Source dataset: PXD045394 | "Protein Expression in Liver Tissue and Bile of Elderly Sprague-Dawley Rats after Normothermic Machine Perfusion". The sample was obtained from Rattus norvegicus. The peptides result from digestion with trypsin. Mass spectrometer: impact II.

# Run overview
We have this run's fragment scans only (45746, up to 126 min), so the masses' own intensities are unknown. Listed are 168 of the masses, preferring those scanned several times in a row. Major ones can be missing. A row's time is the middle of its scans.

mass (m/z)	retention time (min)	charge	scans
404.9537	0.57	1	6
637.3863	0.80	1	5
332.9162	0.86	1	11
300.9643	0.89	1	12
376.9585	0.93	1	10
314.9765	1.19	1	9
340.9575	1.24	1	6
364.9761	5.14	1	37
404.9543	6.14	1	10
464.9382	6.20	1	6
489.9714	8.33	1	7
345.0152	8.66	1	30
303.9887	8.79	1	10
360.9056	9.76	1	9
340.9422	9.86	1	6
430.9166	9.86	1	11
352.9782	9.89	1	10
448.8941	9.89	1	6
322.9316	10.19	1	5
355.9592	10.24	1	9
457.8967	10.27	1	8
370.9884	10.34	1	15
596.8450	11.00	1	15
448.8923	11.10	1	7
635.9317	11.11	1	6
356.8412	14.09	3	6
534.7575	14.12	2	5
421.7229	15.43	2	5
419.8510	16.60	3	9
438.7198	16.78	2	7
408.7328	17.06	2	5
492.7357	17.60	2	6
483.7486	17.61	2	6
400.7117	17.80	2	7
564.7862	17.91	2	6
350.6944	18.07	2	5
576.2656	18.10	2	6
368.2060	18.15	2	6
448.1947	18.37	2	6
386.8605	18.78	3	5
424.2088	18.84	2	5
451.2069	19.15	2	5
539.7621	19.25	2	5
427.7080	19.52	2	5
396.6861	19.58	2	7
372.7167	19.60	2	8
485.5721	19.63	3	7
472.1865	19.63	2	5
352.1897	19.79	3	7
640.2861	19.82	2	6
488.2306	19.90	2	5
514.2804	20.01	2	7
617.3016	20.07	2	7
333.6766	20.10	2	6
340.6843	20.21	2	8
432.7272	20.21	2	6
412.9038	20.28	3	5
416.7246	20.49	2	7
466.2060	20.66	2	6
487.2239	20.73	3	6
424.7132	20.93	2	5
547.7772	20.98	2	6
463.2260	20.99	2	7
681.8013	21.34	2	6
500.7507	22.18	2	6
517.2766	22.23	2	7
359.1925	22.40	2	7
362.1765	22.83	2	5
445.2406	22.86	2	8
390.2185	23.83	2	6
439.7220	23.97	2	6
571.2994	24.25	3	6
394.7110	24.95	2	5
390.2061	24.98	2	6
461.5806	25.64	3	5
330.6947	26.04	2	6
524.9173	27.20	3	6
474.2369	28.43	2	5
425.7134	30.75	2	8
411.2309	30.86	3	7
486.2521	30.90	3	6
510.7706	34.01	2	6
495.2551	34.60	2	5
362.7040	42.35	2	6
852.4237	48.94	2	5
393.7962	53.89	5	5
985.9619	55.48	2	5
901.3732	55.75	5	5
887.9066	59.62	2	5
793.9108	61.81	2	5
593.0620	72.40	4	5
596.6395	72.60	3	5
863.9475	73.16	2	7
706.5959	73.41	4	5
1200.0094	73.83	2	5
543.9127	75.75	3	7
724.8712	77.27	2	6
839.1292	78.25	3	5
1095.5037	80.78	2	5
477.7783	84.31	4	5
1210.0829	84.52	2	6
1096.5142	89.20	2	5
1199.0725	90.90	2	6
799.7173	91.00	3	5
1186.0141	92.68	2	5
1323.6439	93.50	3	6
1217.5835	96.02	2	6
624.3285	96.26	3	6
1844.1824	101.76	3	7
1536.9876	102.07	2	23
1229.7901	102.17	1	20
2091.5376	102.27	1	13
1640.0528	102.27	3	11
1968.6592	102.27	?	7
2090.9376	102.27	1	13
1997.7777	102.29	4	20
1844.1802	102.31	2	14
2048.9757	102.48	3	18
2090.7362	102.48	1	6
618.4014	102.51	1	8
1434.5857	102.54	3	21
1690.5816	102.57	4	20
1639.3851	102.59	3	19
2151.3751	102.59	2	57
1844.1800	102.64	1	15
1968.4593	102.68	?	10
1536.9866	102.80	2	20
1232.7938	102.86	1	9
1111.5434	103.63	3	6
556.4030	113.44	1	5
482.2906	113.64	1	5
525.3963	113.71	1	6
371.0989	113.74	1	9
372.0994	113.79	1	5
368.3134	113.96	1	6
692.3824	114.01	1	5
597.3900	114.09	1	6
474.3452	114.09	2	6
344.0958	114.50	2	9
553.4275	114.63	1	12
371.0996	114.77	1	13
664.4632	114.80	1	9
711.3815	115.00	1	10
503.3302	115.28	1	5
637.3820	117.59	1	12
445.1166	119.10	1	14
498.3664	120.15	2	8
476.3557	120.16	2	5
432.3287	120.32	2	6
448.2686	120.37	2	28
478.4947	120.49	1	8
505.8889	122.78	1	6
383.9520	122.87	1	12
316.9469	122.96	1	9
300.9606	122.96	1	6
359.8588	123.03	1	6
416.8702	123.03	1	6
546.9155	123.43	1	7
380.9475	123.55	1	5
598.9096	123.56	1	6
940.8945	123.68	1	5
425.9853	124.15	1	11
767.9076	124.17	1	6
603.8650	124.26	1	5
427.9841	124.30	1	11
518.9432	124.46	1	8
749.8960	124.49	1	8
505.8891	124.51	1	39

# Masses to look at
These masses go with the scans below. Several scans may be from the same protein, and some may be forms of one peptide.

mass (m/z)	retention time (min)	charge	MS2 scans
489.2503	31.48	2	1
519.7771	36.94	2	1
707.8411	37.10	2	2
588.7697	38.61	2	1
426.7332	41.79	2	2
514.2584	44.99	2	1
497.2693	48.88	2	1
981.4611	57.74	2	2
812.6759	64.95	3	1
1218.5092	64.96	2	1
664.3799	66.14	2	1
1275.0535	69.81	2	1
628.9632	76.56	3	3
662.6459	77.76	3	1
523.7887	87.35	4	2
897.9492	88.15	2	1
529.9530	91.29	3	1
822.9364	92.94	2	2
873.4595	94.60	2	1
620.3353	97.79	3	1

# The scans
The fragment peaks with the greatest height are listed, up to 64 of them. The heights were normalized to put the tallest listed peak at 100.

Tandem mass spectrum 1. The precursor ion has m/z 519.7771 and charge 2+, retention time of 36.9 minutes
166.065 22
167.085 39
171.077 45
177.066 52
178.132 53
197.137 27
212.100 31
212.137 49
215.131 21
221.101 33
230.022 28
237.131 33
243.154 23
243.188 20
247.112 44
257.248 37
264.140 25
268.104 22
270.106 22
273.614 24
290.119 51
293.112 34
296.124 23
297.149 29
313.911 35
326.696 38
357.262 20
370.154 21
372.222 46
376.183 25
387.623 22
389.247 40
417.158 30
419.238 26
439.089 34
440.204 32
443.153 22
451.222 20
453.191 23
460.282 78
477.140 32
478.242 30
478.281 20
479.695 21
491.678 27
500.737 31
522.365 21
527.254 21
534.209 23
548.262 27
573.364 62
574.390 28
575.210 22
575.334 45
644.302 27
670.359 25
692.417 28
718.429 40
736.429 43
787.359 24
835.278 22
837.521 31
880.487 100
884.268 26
Hits:
1) SAGSYIATIR 0.99
Interpreted peaks: 372.222 = y3-NH3, 389.247 = y3, 460.282 = y4, 573.364 = y5, 718.429 = y6-H2O, 736.429 = y6, 880.487 = y8

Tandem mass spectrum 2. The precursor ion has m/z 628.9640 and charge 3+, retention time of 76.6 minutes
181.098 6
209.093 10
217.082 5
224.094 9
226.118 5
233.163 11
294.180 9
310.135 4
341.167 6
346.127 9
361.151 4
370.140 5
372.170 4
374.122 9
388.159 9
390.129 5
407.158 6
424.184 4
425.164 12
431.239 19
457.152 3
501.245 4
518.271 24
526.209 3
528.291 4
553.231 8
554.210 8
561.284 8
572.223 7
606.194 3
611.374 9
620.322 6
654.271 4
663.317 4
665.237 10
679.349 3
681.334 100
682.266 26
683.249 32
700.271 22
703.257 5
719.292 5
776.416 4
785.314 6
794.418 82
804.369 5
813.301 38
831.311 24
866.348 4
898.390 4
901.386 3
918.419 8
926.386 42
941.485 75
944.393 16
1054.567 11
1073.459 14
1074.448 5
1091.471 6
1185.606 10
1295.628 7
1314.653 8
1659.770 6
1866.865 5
Hits:
1) QPTDEEMLFIYSHFK 0.99
Interpreted peaks: 209.093 = b2-NH3, 217.082 = int. TD, 226.118 = b2, 294.180 = y2, 310.135 = b3-NH3, 341.167 = y5^2+, 388.159 = int. YSH, 390.129 = int. EEM, 424.184 = b4-H2O, 425.164 = b4-NH3, 431.239 = y3, 501.245 = y4-NH3, 518.271 = y4, 554.210 = b5-NH3, 663.317 = y5-H2O, 681.334 = y5, 682.266 = b6-H2O, 683.249 = b6-NH3, 700.271 = b6, 703.257 = int. PTDEEM, 794.418 = y6, 813.301 = b7-H2O, 831.311 = b7, 926.386 = b8-H2O, 941.485 = y7, 944.393 = b8, 1054.567 = y8, 1073.459 = b9-H2O, 1074.448 = b9-NH3, 1091.471 = b9, 1185.606 = y9, 1314.653 = y10, 1659.770 = y13

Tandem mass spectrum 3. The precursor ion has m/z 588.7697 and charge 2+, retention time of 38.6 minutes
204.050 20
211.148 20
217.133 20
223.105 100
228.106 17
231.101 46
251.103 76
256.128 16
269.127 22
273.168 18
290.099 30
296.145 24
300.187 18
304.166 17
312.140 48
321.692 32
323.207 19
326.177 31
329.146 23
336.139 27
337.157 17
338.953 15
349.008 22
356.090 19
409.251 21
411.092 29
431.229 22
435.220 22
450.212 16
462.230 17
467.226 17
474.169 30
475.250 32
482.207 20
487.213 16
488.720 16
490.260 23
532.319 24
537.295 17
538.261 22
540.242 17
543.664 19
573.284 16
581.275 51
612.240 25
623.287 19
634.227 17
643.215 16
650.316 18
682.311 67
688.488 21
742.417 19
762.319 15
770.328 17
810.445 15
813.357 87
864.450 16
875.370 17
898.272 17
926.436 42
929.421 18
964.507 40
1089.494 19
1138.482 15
Hits:
1) SYLMTNYER 0.99
Interpreted peaks: 223.105 = a2, 251.103 = b2, 304.166 = y2, 467.226 = y3, 581.275 = y4, 682.311 = y5, 813.357 = y6, 926.436 = y7, 1089.494 = y8

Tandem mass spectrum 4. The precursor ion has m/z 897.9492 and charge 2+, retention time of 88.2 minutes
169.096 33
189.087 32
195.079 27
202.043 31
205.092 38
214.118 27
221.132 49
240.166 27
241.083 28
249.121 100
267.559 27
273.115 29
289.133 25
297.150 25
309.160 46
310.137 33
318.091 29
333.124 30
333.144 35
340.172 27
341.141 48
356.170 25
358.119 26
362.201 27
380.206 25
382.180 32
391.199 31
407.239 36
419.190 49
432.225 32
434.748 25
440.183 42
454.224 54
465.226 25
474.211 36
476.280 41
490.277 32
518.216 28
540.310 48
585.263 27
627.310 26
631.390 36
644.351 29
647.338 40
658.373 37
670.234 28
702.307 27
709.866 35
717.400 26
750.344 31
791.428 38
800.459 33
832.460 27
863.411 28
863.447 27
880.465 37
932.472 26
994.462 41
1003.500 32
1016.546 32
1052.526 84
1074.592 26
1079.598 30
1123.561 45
Hits:
1) TFLYFAYGSNLLTER 0.55
Interpreted peaks: 221.132 = a2, 249.121 = b2, 362.201 = b3, 627.310 = y11-NH3^2+, 631.390 = y5, 832.460 = y7, 1052.526 = y9, 1123.561 = y10

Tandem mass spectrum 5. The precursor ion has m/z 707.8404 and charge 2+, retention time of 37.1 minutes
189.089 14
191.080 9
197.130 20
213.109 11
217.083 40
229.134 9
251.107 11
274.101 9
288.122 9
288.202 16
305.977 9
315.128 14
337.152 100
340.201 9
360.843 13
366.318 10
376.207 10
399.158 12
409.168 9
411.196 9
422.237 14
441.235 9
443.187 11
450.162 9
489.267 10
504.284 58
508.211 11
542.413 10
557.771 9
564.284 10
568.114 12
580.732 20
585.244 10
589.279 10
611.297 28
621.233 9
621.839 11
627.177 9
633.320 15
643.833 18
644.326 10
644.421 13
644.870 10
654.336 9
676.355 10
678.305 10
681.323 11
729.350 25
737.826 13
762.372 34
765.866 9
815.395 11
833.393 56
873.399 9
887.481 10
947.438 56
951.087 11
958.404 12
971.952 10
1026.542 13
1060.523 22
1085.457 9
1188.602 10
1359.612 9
Hits:
1) EPQINAEESEIR 0.99
Interpreted peaks: 288.202 = y2, 315.128 = int. NAE, 337.152 = b3-H2O, 504.284 = y4, 564.284 = b5-H2O, 633.320 = y5, 762.372 = y6, 815.395 = y7-H2O, 833.393 = y7, 947.438 = y8, 1060.523 = y9, 1188.602 = y10

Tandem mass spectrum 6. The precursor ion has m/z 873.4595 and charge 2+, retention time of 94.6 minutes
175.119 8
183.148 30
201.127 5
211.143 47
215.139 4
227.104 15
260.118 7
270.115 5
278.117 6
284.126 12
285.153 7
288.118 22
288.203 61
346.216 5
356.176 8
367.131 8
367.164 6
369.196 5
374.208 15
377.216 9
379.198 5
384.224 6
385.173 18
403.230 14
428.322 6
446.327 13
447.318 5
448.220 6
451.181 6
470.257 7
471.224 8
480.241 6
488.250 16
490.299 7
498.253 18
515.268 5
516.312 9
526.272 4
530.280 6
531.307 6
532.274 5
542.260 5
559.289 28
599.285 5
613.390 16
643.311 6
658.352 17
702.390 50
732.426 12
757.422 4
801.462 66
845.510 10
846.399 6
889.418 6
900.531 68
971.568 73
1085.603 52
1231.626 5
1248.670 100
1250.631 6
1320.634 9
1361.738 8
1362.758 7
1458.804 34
Hits:
1) TGEPLYNAVVWLDLR 0.99
Interpreted peaks: 175.119 = y1, 183.148 = int. PL-CO, 211.143 = int. PL, 227.104 = int. EP, 284.126 = int. GEP, 285.153 = int. NAV, 288.118 = b3, 288.203 = y2, 367.164 = b4-H2O, 374.208 = int. PLY, 384.224 = int. NAVV, 385.173 = b4, 403.230 = y3, 448.220 = int. YNAV, 470.257 = a5, 480.241 = b5-H2O, 488.250 = int. PLYN, 498.253 = b5, 516.312 = y4, 559.289 = int. PLYNA, 643.311 = b6-H2O, 658.352 = int. PLYNAV, 702.390 = y5, 801.462 = y6, 846.399 = b8, 900.531 = y7, 971.568 = y8, 1085.603 = y9, 1231.626 = y10-NH3, 1248.670 = y10, 1361.738 = y11, 1458.804 = y12

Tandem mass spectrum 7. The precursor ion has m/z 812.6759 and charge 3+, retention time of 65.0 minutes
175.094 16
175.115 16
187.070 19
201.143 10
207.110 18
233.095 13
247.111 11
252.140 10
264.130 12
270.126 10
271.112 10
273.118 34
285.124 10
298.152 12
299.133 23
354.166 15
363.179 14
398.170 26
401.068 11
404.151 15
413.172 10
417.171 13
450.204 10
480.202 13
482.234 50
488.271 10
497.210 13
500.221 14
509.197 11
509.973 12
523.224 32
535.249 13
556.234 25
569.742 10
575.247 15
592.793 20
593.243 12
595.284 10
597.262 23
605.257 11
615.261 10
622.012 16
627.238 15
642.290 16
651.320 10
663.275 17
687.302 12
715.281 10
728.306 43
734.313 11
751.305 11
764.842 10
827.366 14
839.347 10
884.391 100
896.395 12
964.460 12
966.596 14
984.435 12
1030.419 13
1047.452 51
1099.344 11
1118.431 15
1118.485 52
Hits:
1) SGQMFSTGSGNTYAYGVMDSGYR 0.90
Interpreted peaks: 273.118 = b3, 299.133 = y5^2+, 398.170 = int. YAY, 482.234 = y4, 597.262 = y5, 728.306 = y6, 827.366 = y7, 884.391 = y8, 1030.419 = y9-NH3, 1047.452 = y9, 1118.485 = y10

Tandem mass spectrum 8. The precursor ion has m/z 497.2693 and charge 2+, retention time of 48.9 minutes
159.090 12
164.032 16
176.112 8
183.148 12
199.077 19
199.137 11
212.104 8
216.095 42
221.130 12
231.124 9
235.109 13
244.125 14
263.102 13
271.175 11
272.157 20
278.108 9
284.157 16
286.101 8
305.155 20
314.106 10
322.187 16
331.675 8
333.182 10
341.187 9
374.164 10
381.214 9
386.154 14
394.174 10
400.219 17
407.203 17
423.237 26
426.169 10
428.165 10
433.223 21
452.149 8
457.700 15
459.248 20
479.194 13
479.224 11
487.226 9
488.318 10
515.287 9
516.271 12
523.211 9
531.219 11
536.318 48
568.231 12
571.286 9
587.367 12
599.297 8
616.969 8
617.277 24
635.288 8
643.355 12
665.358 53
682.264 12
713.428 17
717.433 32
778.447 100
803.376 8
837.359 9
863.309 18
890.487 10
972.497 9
Hits:
1) SQLEITFR 0.99
Interpreted peaks: 216.095 = b2, 322.187 = y2, 333.182 = y5^2+, 381.214 = y6-NH3^2+, 423.237 = y3, 536.318 = y4, 665.358 = y5, 778.447 = y6

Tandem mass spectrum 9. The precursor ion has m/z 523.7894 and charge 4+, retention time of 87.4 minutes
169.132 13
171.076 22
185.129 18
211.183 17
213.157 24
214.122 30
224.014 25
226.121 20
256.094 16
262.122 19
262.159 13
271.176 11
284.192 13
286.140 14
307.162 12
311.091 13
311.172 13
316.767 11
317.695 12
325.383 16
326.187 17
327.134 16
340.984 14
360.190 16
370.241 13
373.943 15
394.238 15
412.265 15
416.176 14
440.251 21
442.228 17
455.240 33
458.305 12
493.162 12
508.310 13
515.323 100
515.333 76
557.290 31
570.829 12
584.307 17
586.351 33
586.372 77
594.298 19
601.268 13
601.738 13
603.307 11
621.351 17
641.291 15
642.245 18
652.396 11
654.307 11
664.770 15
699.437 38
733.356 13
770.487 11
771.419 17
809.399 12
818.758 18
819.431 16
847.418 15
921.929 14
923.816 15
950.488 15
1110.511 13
Hits:
1) DKPVYYALEGSVAIAGAVIR 0.90
Interpreted peaks: 226.121 = b2-H2O, 271.176 = y2-NH3, 360.190 = int. PVY, 370.241 = y3-NH3, 440.251 = b4, 458.305 = y4, 515.333 = y5, 586.372 = y6, 603.307 = b5, 770.487 = y8, 809.399 = b16-NH3^2+, 950.488 = b8

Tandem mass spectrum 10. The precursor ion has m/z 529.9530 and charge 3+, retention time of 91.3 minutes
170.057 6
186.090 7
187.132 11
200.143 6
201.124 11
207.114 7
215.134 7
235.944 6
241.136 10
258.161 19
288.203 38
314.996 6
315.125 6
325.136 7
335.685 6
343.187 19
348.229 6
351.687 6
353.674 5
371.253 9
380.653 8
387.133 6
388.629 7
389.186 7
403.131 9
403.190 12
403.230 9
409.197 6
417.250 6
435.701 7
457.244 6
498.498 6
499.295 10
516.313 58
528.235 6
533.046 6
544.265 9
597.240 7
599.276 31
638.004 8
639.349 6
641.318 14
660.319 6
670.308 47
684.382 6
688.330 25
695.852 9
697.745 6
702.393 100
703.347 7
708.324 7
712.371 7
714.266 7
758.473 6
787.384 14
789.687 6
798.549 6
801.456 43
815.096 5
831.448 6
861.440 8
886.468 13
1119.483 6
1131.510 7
Compared with scan 6, the neutral mass is about 158.07 Da lighter. Recurring here: scan 6's y2, y3, y4, y5 and y6. Shifted by that mass: scan 6's b8 to 688.330 (b6 here).
Hits:
1) EPLYNAVVWLDLR 0.99
Interpreted peaks: 288.203 = y2, 343.187 = y5-NH3^2+, 403.230 = y3, 516.313 = y4, 599.276 = b5-H2O, 684.382 = y5-H2O, 688.330 = b6, 702.393 = y5, 801.456 = y6, 886.468 = b8

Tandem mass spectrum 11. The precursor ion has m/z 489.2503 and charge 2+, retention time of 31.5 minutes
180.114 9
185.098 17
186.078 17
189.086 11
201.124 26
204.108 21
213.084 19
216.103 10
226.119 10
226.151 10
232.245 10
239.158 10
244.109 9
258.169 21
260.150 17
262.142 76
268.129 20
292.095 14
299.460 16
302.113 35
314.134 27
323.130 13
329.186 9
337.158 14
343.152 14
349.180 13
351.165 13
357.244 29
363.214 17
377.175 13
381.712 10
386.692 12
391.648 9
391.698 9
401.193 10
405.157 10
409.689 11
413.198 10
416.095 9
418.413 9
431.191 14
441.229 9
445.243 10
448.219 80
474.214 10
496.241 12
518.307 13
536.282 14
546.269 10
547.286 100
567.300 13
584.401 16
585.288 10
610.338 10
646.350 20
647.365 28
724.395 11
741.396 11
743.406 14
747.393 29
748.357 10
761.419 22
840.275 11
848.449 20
Hits:
1) ETTVVWDK 0.98
Interpreted peaks: 213.084 = b2-H2O, 262.142 = y2, 314.134 = b3-H2O, 413.198 = b4-H2O, 431.191 = y3-NH3, 448.219 = y3, 547.286 = y4, 646.350 = y5, 747.393 = y6, 848.449 = y7

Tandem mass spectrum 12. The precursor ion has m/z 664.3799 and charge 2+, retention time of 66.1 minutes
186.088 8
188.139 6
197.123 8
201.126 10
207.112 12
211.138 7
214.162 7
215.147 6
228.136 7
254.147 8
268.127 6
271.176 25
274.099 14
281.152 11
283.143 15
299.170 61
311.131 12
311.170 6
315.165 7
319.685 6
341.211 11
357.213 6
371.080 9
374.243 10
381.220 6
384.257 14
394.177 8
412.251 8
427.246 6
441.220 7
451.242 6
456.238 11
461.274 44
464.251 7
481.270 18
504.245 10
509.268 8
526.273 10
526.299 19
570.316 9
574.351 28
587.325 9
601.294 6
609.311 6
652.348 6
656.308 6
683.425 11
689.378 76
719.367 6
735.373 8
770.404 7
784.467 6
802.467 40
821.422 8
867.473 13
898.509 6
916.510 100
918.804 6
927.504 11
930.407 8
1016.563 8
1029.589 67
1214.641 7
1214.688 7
Hits:
1) LGQLNIDISNIK 0.99
Interpreted peaks: 186.088 = int. GQ, 228.136 = int. LN, 271.176 = a3, 299.170 = b3, 315.165 = int. ISN, 357.213 = y3-NH3, 374.243 = y3, 412.251 = b4, 461.274 = y4, 509.268 = b5-NH3, 526.299 = b5, 570.316 = y10-H2O^2+, 574.351 = y5, 689.378 = y6, 784.467 = y7-H2O, 802.467 = y7, 898.509 = y8-H2O, 916.510 = y8, 1029.589 = y9, 1214.688 = y11

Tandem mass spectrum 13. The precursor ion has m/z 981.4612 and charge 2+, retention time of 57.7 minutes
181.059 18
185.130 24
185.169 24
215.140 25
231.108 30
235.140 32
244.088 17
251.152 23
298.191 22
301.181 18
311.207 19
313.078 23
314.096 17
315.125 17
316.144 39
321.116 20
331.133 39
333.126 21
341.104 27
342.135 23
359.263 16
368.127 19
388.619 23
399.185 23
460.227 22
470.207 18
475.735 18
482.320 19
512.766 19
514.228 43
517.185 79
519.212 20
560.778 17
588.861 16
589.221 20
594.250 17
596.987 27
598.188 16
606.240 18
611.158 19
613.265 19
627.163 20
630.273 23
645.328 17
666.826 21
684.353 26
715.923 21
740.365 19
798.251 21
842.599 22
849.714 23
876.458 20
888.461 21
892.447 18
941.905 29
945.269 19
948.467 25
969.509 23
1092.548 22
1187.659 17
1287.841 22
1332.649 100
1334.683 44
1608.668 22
Hits:
1) SQDADLPGSSGAPENLTFR 0.60
Interpreted peaks: 314.096 = b3-NH3, 517.185 = b5, 630.273 = b6, 666.826 = y13^2+, 876.458 = y7, 1332.649 = y13

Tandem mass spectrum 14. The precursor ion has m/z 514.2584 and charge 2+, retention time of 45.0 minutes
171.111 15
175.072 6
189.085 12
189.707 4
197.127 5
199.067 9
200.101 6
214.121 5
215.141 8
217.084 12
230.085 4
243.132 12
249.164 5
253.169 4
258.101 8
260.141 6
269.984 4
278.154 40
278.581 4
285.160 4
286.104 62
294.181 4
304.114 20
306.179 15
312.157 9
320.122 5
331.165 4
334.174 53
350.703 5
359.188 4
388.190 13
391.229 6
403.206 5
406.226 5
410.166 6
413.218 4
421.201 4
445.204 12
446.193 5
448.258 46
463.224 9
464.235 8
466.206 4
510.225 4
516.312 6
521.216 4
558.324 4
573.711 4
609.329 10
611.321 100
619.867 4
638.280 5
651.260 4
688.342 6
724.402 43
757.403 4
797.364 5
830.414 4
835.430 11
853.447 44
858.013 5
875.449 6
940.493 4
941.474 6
Hits:
1) SSEIYGLMK 0.99
Interpreted peaks: 171.111 = int. GL, 175.072 = b2, 215.141 = int. EI-CO, 243.132 = int. EI, 260.141 = y2-H2O, 278.154 = y2, 286.104 = b3-H2O, 304.114 = b3, 334.174 = int. IYG, 448.258 = y4, 611.321 = y5, 724.402 = y6, 835.430 = y7-H2O, 853.447 = y7, 940.493 = y8

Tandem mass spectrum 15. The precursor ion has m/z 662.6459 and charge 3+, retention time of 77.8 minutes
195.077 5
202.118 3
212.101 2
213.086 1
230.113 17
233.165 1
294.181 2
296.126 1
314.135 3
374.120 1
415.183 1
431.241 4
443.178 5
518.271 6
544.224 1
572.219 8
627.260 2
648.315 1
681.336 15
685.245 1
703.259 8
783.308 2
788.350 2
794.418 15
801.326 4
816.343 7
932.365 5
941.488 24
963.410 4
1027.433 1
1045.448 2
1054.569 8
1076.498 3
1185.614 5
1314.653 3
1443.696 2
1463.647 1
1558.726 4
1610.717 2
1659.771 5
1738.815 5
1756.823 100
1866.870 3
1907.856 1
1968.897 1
Against scan 2, this peptide measures about 101.05 Da heavier. The peaks in common include that scan's y4, y5, y6, y7, y8, y9, y10 and y13. Shifted by that mass: scan 2's b6 to 801.326 (b7 here), b7 to 932.365 (b8 here), b8 to 1045.448 (b9 here).
Hits:
1) TQPTDEEMLFIYSHFK 0.99
Interpreted peaks: 202.118 = a2, 212.101 = b2-H2O, 213.086 = b2-NH3, 230.113 = b2, 294.181 = y2, 296.126 = int. PTD-H2O, 314.135 = int. PTD, 374.120 = int. DEE, 431.241 = y3, 443.178 = int. PTDE, 518.271 = y4, 572.219 = int. PTDEE, 681.336 = y5, 703.259 = int. PTDEEM, 783.308 = b7-H2O, 794.418 = y6, 801.326 = b7, 932.365 = b8, 941.488 = y7, 1027.433 = b9-H2O, 1045.448 = b9, 1054.569 = y8, 1185.614 = y9, 1314.653 = y10, 1443.696 = y11, 1558.726 = y12, 1659.771 = y13, 1738.815 = y14-H2O, 1756.823 = y14, 1866.870 = y15-H2O

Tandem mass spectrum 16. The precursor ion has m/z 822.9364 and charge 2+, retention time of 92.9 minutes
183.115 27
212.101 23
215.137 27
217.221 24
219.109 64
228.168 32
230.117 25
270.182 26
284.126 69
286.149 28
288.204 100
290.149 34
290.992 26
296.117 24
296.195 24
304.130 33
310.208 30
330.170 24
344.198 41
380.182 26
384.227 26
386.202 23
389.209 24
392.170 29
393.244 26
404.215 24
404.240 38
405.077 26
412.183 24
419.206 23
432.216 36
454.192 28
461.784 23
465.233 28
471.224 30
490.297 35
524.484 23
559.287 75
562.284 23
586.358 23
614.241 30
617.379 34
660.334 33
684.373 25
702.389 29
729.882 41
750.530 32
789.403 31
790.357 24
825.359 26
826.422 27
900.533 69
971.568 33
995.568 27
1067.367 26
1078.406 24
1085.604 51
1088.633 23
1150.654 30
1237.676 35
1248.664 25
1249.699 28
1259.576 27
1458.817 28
Relative to scan 6, the neutral mass is about 101.05 Da lighter. Recurring here: that scan's y2, y5, y7, y8, y9, y10 and y12. Shifted by that mass: scan 6's b4 to 284.126 (b3 here).
Hits:
1) GEPLYNAVVWLDLR 0.99
Interpreted peaks: 270.182 = int. AVV, 284.126 = b3, 288.204 = y2, 384.227 = int. NAVV, 386.202 = y3-NH3, 559.287 = int. PLYNA, 684.373 = y5-H2O, 702.389 = y5, 826.422 = b8-H2O, 900.533 = y7, 971.568 = y8, 1085.604 = y9, 1248.664 = y10, 1458.817 = y12

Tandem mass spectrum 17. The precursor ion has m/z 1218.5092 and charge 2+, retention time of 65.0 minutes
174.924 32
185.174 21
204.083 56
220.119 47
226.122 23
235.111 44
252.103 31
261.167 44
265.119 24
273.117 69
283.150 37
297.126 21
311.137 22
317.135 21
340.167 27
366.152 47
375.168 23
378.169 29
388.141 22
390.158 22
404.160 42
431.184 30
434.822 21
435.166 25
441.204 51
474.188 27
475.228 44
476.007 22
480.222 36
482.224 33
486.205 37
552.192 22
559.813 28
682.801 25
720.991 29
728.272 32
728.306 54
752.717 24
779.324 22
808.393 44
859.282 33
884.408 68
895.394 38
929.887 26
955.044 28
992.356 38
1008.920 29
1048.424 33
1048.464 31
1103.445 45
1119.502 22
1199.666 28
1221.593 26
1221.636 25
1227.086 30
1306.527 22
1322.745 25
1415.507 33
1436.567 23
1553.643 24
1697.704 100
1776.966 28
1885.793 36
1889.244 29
The same neutral mass as scan 7, in a different charge state and at about the same time. Recurring here: scan 7's b3, y6 and y8.
Hits:
1) SGQMFSTGSGNTYAYGVMDSGYR 0.80
Interpreted peaks: 273.117 = b3, 404.160 = b4, 682.801 = y12-H2O^2+, 728.306 = y6, 884.408 = y8, 1553.643 = y14, 1697.704 = y16, 1885.793 = y18

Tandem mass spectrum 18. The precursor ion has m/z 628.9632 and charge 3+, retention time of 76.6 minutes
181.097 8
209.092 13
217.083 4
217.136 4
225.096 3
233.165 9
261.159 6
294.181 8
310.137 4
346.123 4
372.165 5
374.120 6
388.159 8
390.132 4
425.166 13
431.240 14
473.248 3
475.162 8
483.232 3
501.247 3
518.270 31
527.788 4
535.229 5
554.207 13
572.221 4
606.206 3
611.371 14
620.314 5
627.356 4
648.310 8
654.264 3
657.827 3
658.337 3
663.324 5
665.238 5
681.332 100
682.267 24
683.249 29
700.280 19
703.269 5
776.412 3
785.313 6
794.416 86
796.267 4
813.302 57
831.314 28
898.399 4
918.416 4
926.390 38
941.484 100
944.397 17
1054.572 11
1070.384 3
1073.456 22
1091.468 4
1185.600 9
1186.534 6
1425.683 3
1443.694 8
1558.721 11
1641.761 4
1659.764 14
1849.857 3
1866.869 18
Same precursor as scan 2 and at about the same time. Recurring here: scan 2's y3, y4, y5, y6, y7, y8, y9 and y13.
Hits:
1) QPTDEEMLFIYSHFK 0.99
Interpreted peaks: 209.092 = b2-NH3, 217.083 = int. TD, 225.096 = int. SH, 233.165 = int. LF-CO, 261.159 = int. LF, 294.181 = y2, 310.137 = b3-NH3, 346.123 = int. TDE, 372.165 = int. SHF, 374.120 = int. DEE, 388.159 = int. YSH, 390.132 = int. EEM, 425.166 = b4-NH3, 431.240 = y3, 475.162 = int. TDEE, 501.247 = y4-NH3, 518.270 = y4, 527.788 = y8^2+, 535.229 = int. YSHF, 554.207 = b5-NH3, 572.221 = int. PTDEE, 657.827 = y10^2+, 663.324 = y5-H2O, 681.332 = y5, 682.267 = b6-H2O, 683.249 = b6-NH3, 700.280 = b6, 776.412 = y6-H2O, 794.416 = y6, 813.302 = b7-H2O, 831.314 = b7, 926.390 = b8-H2O, 941.484 = y7, 944.397 = b8, 1054.572 = y8, 1073.456 = b9-H2O, 1091.468 = b9, 1185.600 = y9, 1186.534 = b10-H2O, 1425.683 = y11-H2O, 1443.694 = y11, 1558.721 = y12, 1641.761 = y13-H2O, 1659.764 = y13

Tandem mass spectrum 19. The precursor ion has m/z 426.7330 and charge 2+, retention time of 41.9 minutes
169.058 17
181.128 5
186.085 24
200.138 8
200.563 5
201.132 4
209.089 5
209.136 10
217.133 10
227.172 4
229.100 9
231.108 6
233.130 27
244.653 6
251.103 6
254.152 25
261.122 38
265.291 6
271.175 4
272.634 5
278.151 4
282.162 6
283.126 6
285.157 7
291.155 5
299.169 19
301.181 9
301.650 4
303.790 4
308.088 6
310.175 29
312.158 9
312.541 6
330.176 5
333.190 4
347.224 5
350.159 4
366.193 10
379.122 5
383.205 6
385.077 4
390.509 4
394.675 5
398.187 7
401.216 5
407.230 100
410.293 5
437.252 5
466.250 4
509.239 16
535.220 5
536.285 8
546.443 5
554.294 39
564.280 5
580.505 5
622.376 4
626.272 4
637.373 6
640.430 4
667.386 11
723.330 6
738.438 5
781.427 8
Hits:
1) ANLFPYK 0.98
Interpreted peaks: 169.058 = b2-NH3, 186.085 = b2, 271.175 = a3, 299.169 = b3, 310.175 = y2, 407.230 = y3, 536.285 = y4-H2O, 554.294 = y4, 667.386 = y5, 781.427 = y6

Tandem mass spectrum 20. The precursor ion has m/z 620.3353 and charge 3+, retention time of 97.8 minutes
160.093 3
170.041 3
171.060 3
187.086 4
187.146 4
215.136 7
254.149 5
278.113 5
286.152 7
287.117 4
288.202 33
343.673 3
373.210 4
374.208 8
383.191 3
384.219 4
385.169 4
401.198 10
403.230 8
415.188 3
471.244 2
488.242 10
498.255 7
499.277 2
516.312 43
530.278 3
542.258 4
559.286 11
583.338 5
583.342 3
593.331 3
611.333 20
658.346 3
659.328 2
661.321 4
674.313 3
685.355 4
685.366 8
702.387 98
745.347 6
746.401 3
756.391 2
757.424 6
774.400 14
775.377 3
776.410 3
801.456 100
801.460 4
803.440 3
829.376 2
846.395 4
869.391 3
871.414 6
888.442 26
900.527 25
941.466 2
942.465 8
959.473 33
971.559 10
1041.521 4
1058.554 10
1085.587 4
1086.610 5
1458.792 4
Against scan 6, the neutral mass is about 113.08 Da heavier. Recurring here: scan 6's y2, y3, y4, y5, y6, y7, y8 and y12. Moved by the same mass: that scan's b3 to 401.198 (b4 here), b4 to 498.255 (b5 here), b5 to 611.333 (b6 here), b8 to 959.473 (b9 here).
Hits:
1) LTGEPLYNAVVWLDLR 0.99
Interpreted peaks: 187.146 = a2, 215.136 = b2, 254.149 = b3-H2O, 278.113 = int. YN, 286.152 = int. VW, 288.202 = y2, 373.210 = a4, 374.208 = int. PLY, 383.191 = b4-H2O, 384.219 = int. NAVV, 385.169 = int. TGEP, 401.198 = b4, 403.230 = y3, 498.255 = b5, 516.312 = y4, 559.286 = int. PLYNA, 583.342 = a6, 593.331 = b6-H2O, 611.333 = b6, 685.366 = y5-NH3, 702.387 = y5, 746.401 = a7, 756.391 = b7-H2O, 774.400 = b7, 801.460 = y6, 871.414 = b8-NH3, 888.442 = b8, 900.527 = y7, 941.466 = b9-H2O, 942.465 = b9-NH3, 959.473 = b9, 971.559 = y8, 1041.521 = b10-NH3, 1058.554 = b10, 1458.792 = y12

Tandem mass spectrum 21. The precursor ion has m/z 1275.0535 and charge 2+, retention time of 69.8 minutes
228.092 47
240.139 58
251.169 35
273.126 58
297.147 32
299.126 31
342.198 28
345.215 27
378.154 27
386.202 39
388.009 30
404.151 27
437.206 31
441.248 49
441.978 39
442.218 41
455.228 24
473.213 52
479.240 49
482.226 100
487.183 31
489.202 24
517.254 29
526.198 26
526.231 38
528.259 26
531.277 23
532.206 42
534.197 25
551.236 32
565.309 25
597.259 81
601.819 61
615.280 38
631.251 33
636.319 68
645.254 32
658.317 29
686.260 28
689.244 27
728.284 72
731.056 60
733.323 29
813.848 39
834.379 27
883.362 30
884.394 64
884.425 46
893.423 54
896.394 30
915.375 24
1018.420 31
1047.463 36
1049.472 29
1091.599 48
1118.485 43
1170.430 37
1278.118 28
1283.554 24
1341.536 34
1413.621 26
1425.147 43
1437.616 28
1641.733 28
Compared with scan 7, this peptide measures about 113.09 Da heavier. Recurring here: scan 7's y5, y8, y9 and y10. Moved by the same mass: scan 7's b3 to 386.202 (b4 here).
Hits:
1) LSGQMFSTGSGNTYAYGVMDSGYR 0.90
Interpreted peaks: 240.139 = b3-H2O, 386.202 = b4, 517.254 = b5, 597.259 = y5, 733.323 = b7-H2O, 834.379 = b8-H2O, 884.394 = y8, 1047.463 = y9, 1118.485 = y10, 1413.621 = b14-H2O

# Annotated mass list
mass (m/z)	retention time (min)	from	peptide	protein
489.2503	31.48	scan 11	ETTVVWDK	Gk
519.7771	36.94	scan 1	SAGSYIATIR	Psmb8
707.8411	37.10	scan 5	EPQINAEESEIR	Gk
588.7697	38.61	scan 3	SYLMTNYER	Ggct
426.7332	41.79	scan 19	ANLFPYK	Ppa1
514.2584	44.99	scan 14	SSEIYGLMK	Gk
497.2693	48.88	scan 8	SQLEITFR	Abce1
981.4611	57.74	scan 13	SQDADLPGSSGAPENLTFR (uncertain)	Afdn, if the peptide is right
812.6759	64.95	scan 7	SGQMFSTGSGNTYAYGVMDSGYR	Psmb8
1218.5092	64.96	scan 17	SGQMFSTGSGNTYAYGVMDSGYR (uncertain)	Psmb8, if the peptide is right
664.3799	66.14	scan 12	LGQLNIDISNIK	Gk
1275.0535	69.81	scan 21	LSGQMFSTGSGNTYAYGVMDSGYR	Psmb8
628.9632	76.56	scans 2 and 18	QPTDEEMLFIYSHFK	Dbi
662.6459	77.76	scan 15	TQPTDEEMLFIYSHFK	Dbi
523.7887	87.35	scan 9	DKPVYYALEGSVAIAGAVIR	Gk
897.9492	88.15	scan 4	TFLYFAYGSNLLTER (uncertain)	Ggct, if the peptide is right
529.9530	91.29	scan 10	EPLYNAVVWLDLR	Gk
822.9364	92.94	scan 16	GEPLYNAVVWLDLR	Gk
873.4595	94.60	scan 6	TGEPLYNAVVWLDLR	Gk
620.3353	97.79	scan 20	LTGEPLYNAVVWLDLR	Gk

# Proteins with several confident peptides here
- Scans 1, 7 and 21: 3 peptides of Proteasome subunit beta type-8 (Psmb8, P28064). These scans cover residues 93-102 and 193-216 of its 276 residues. Scan 17 may belong here too.
- Scans 2, 15 and 18: 2 peptides of Acyl-CoA-binding protein (Dbi, P11030). These scans cover residues 18-33 of its 87 residues.
- Scans 5, 6, 9, 10, 11, 12, 14, 16 and 20: 9 peptides of Glycerol kinase (Gk, Q63060). These scans cover residues 75-86, 95-118, 236-244, 317-336 and 494-505 of its 559 residues.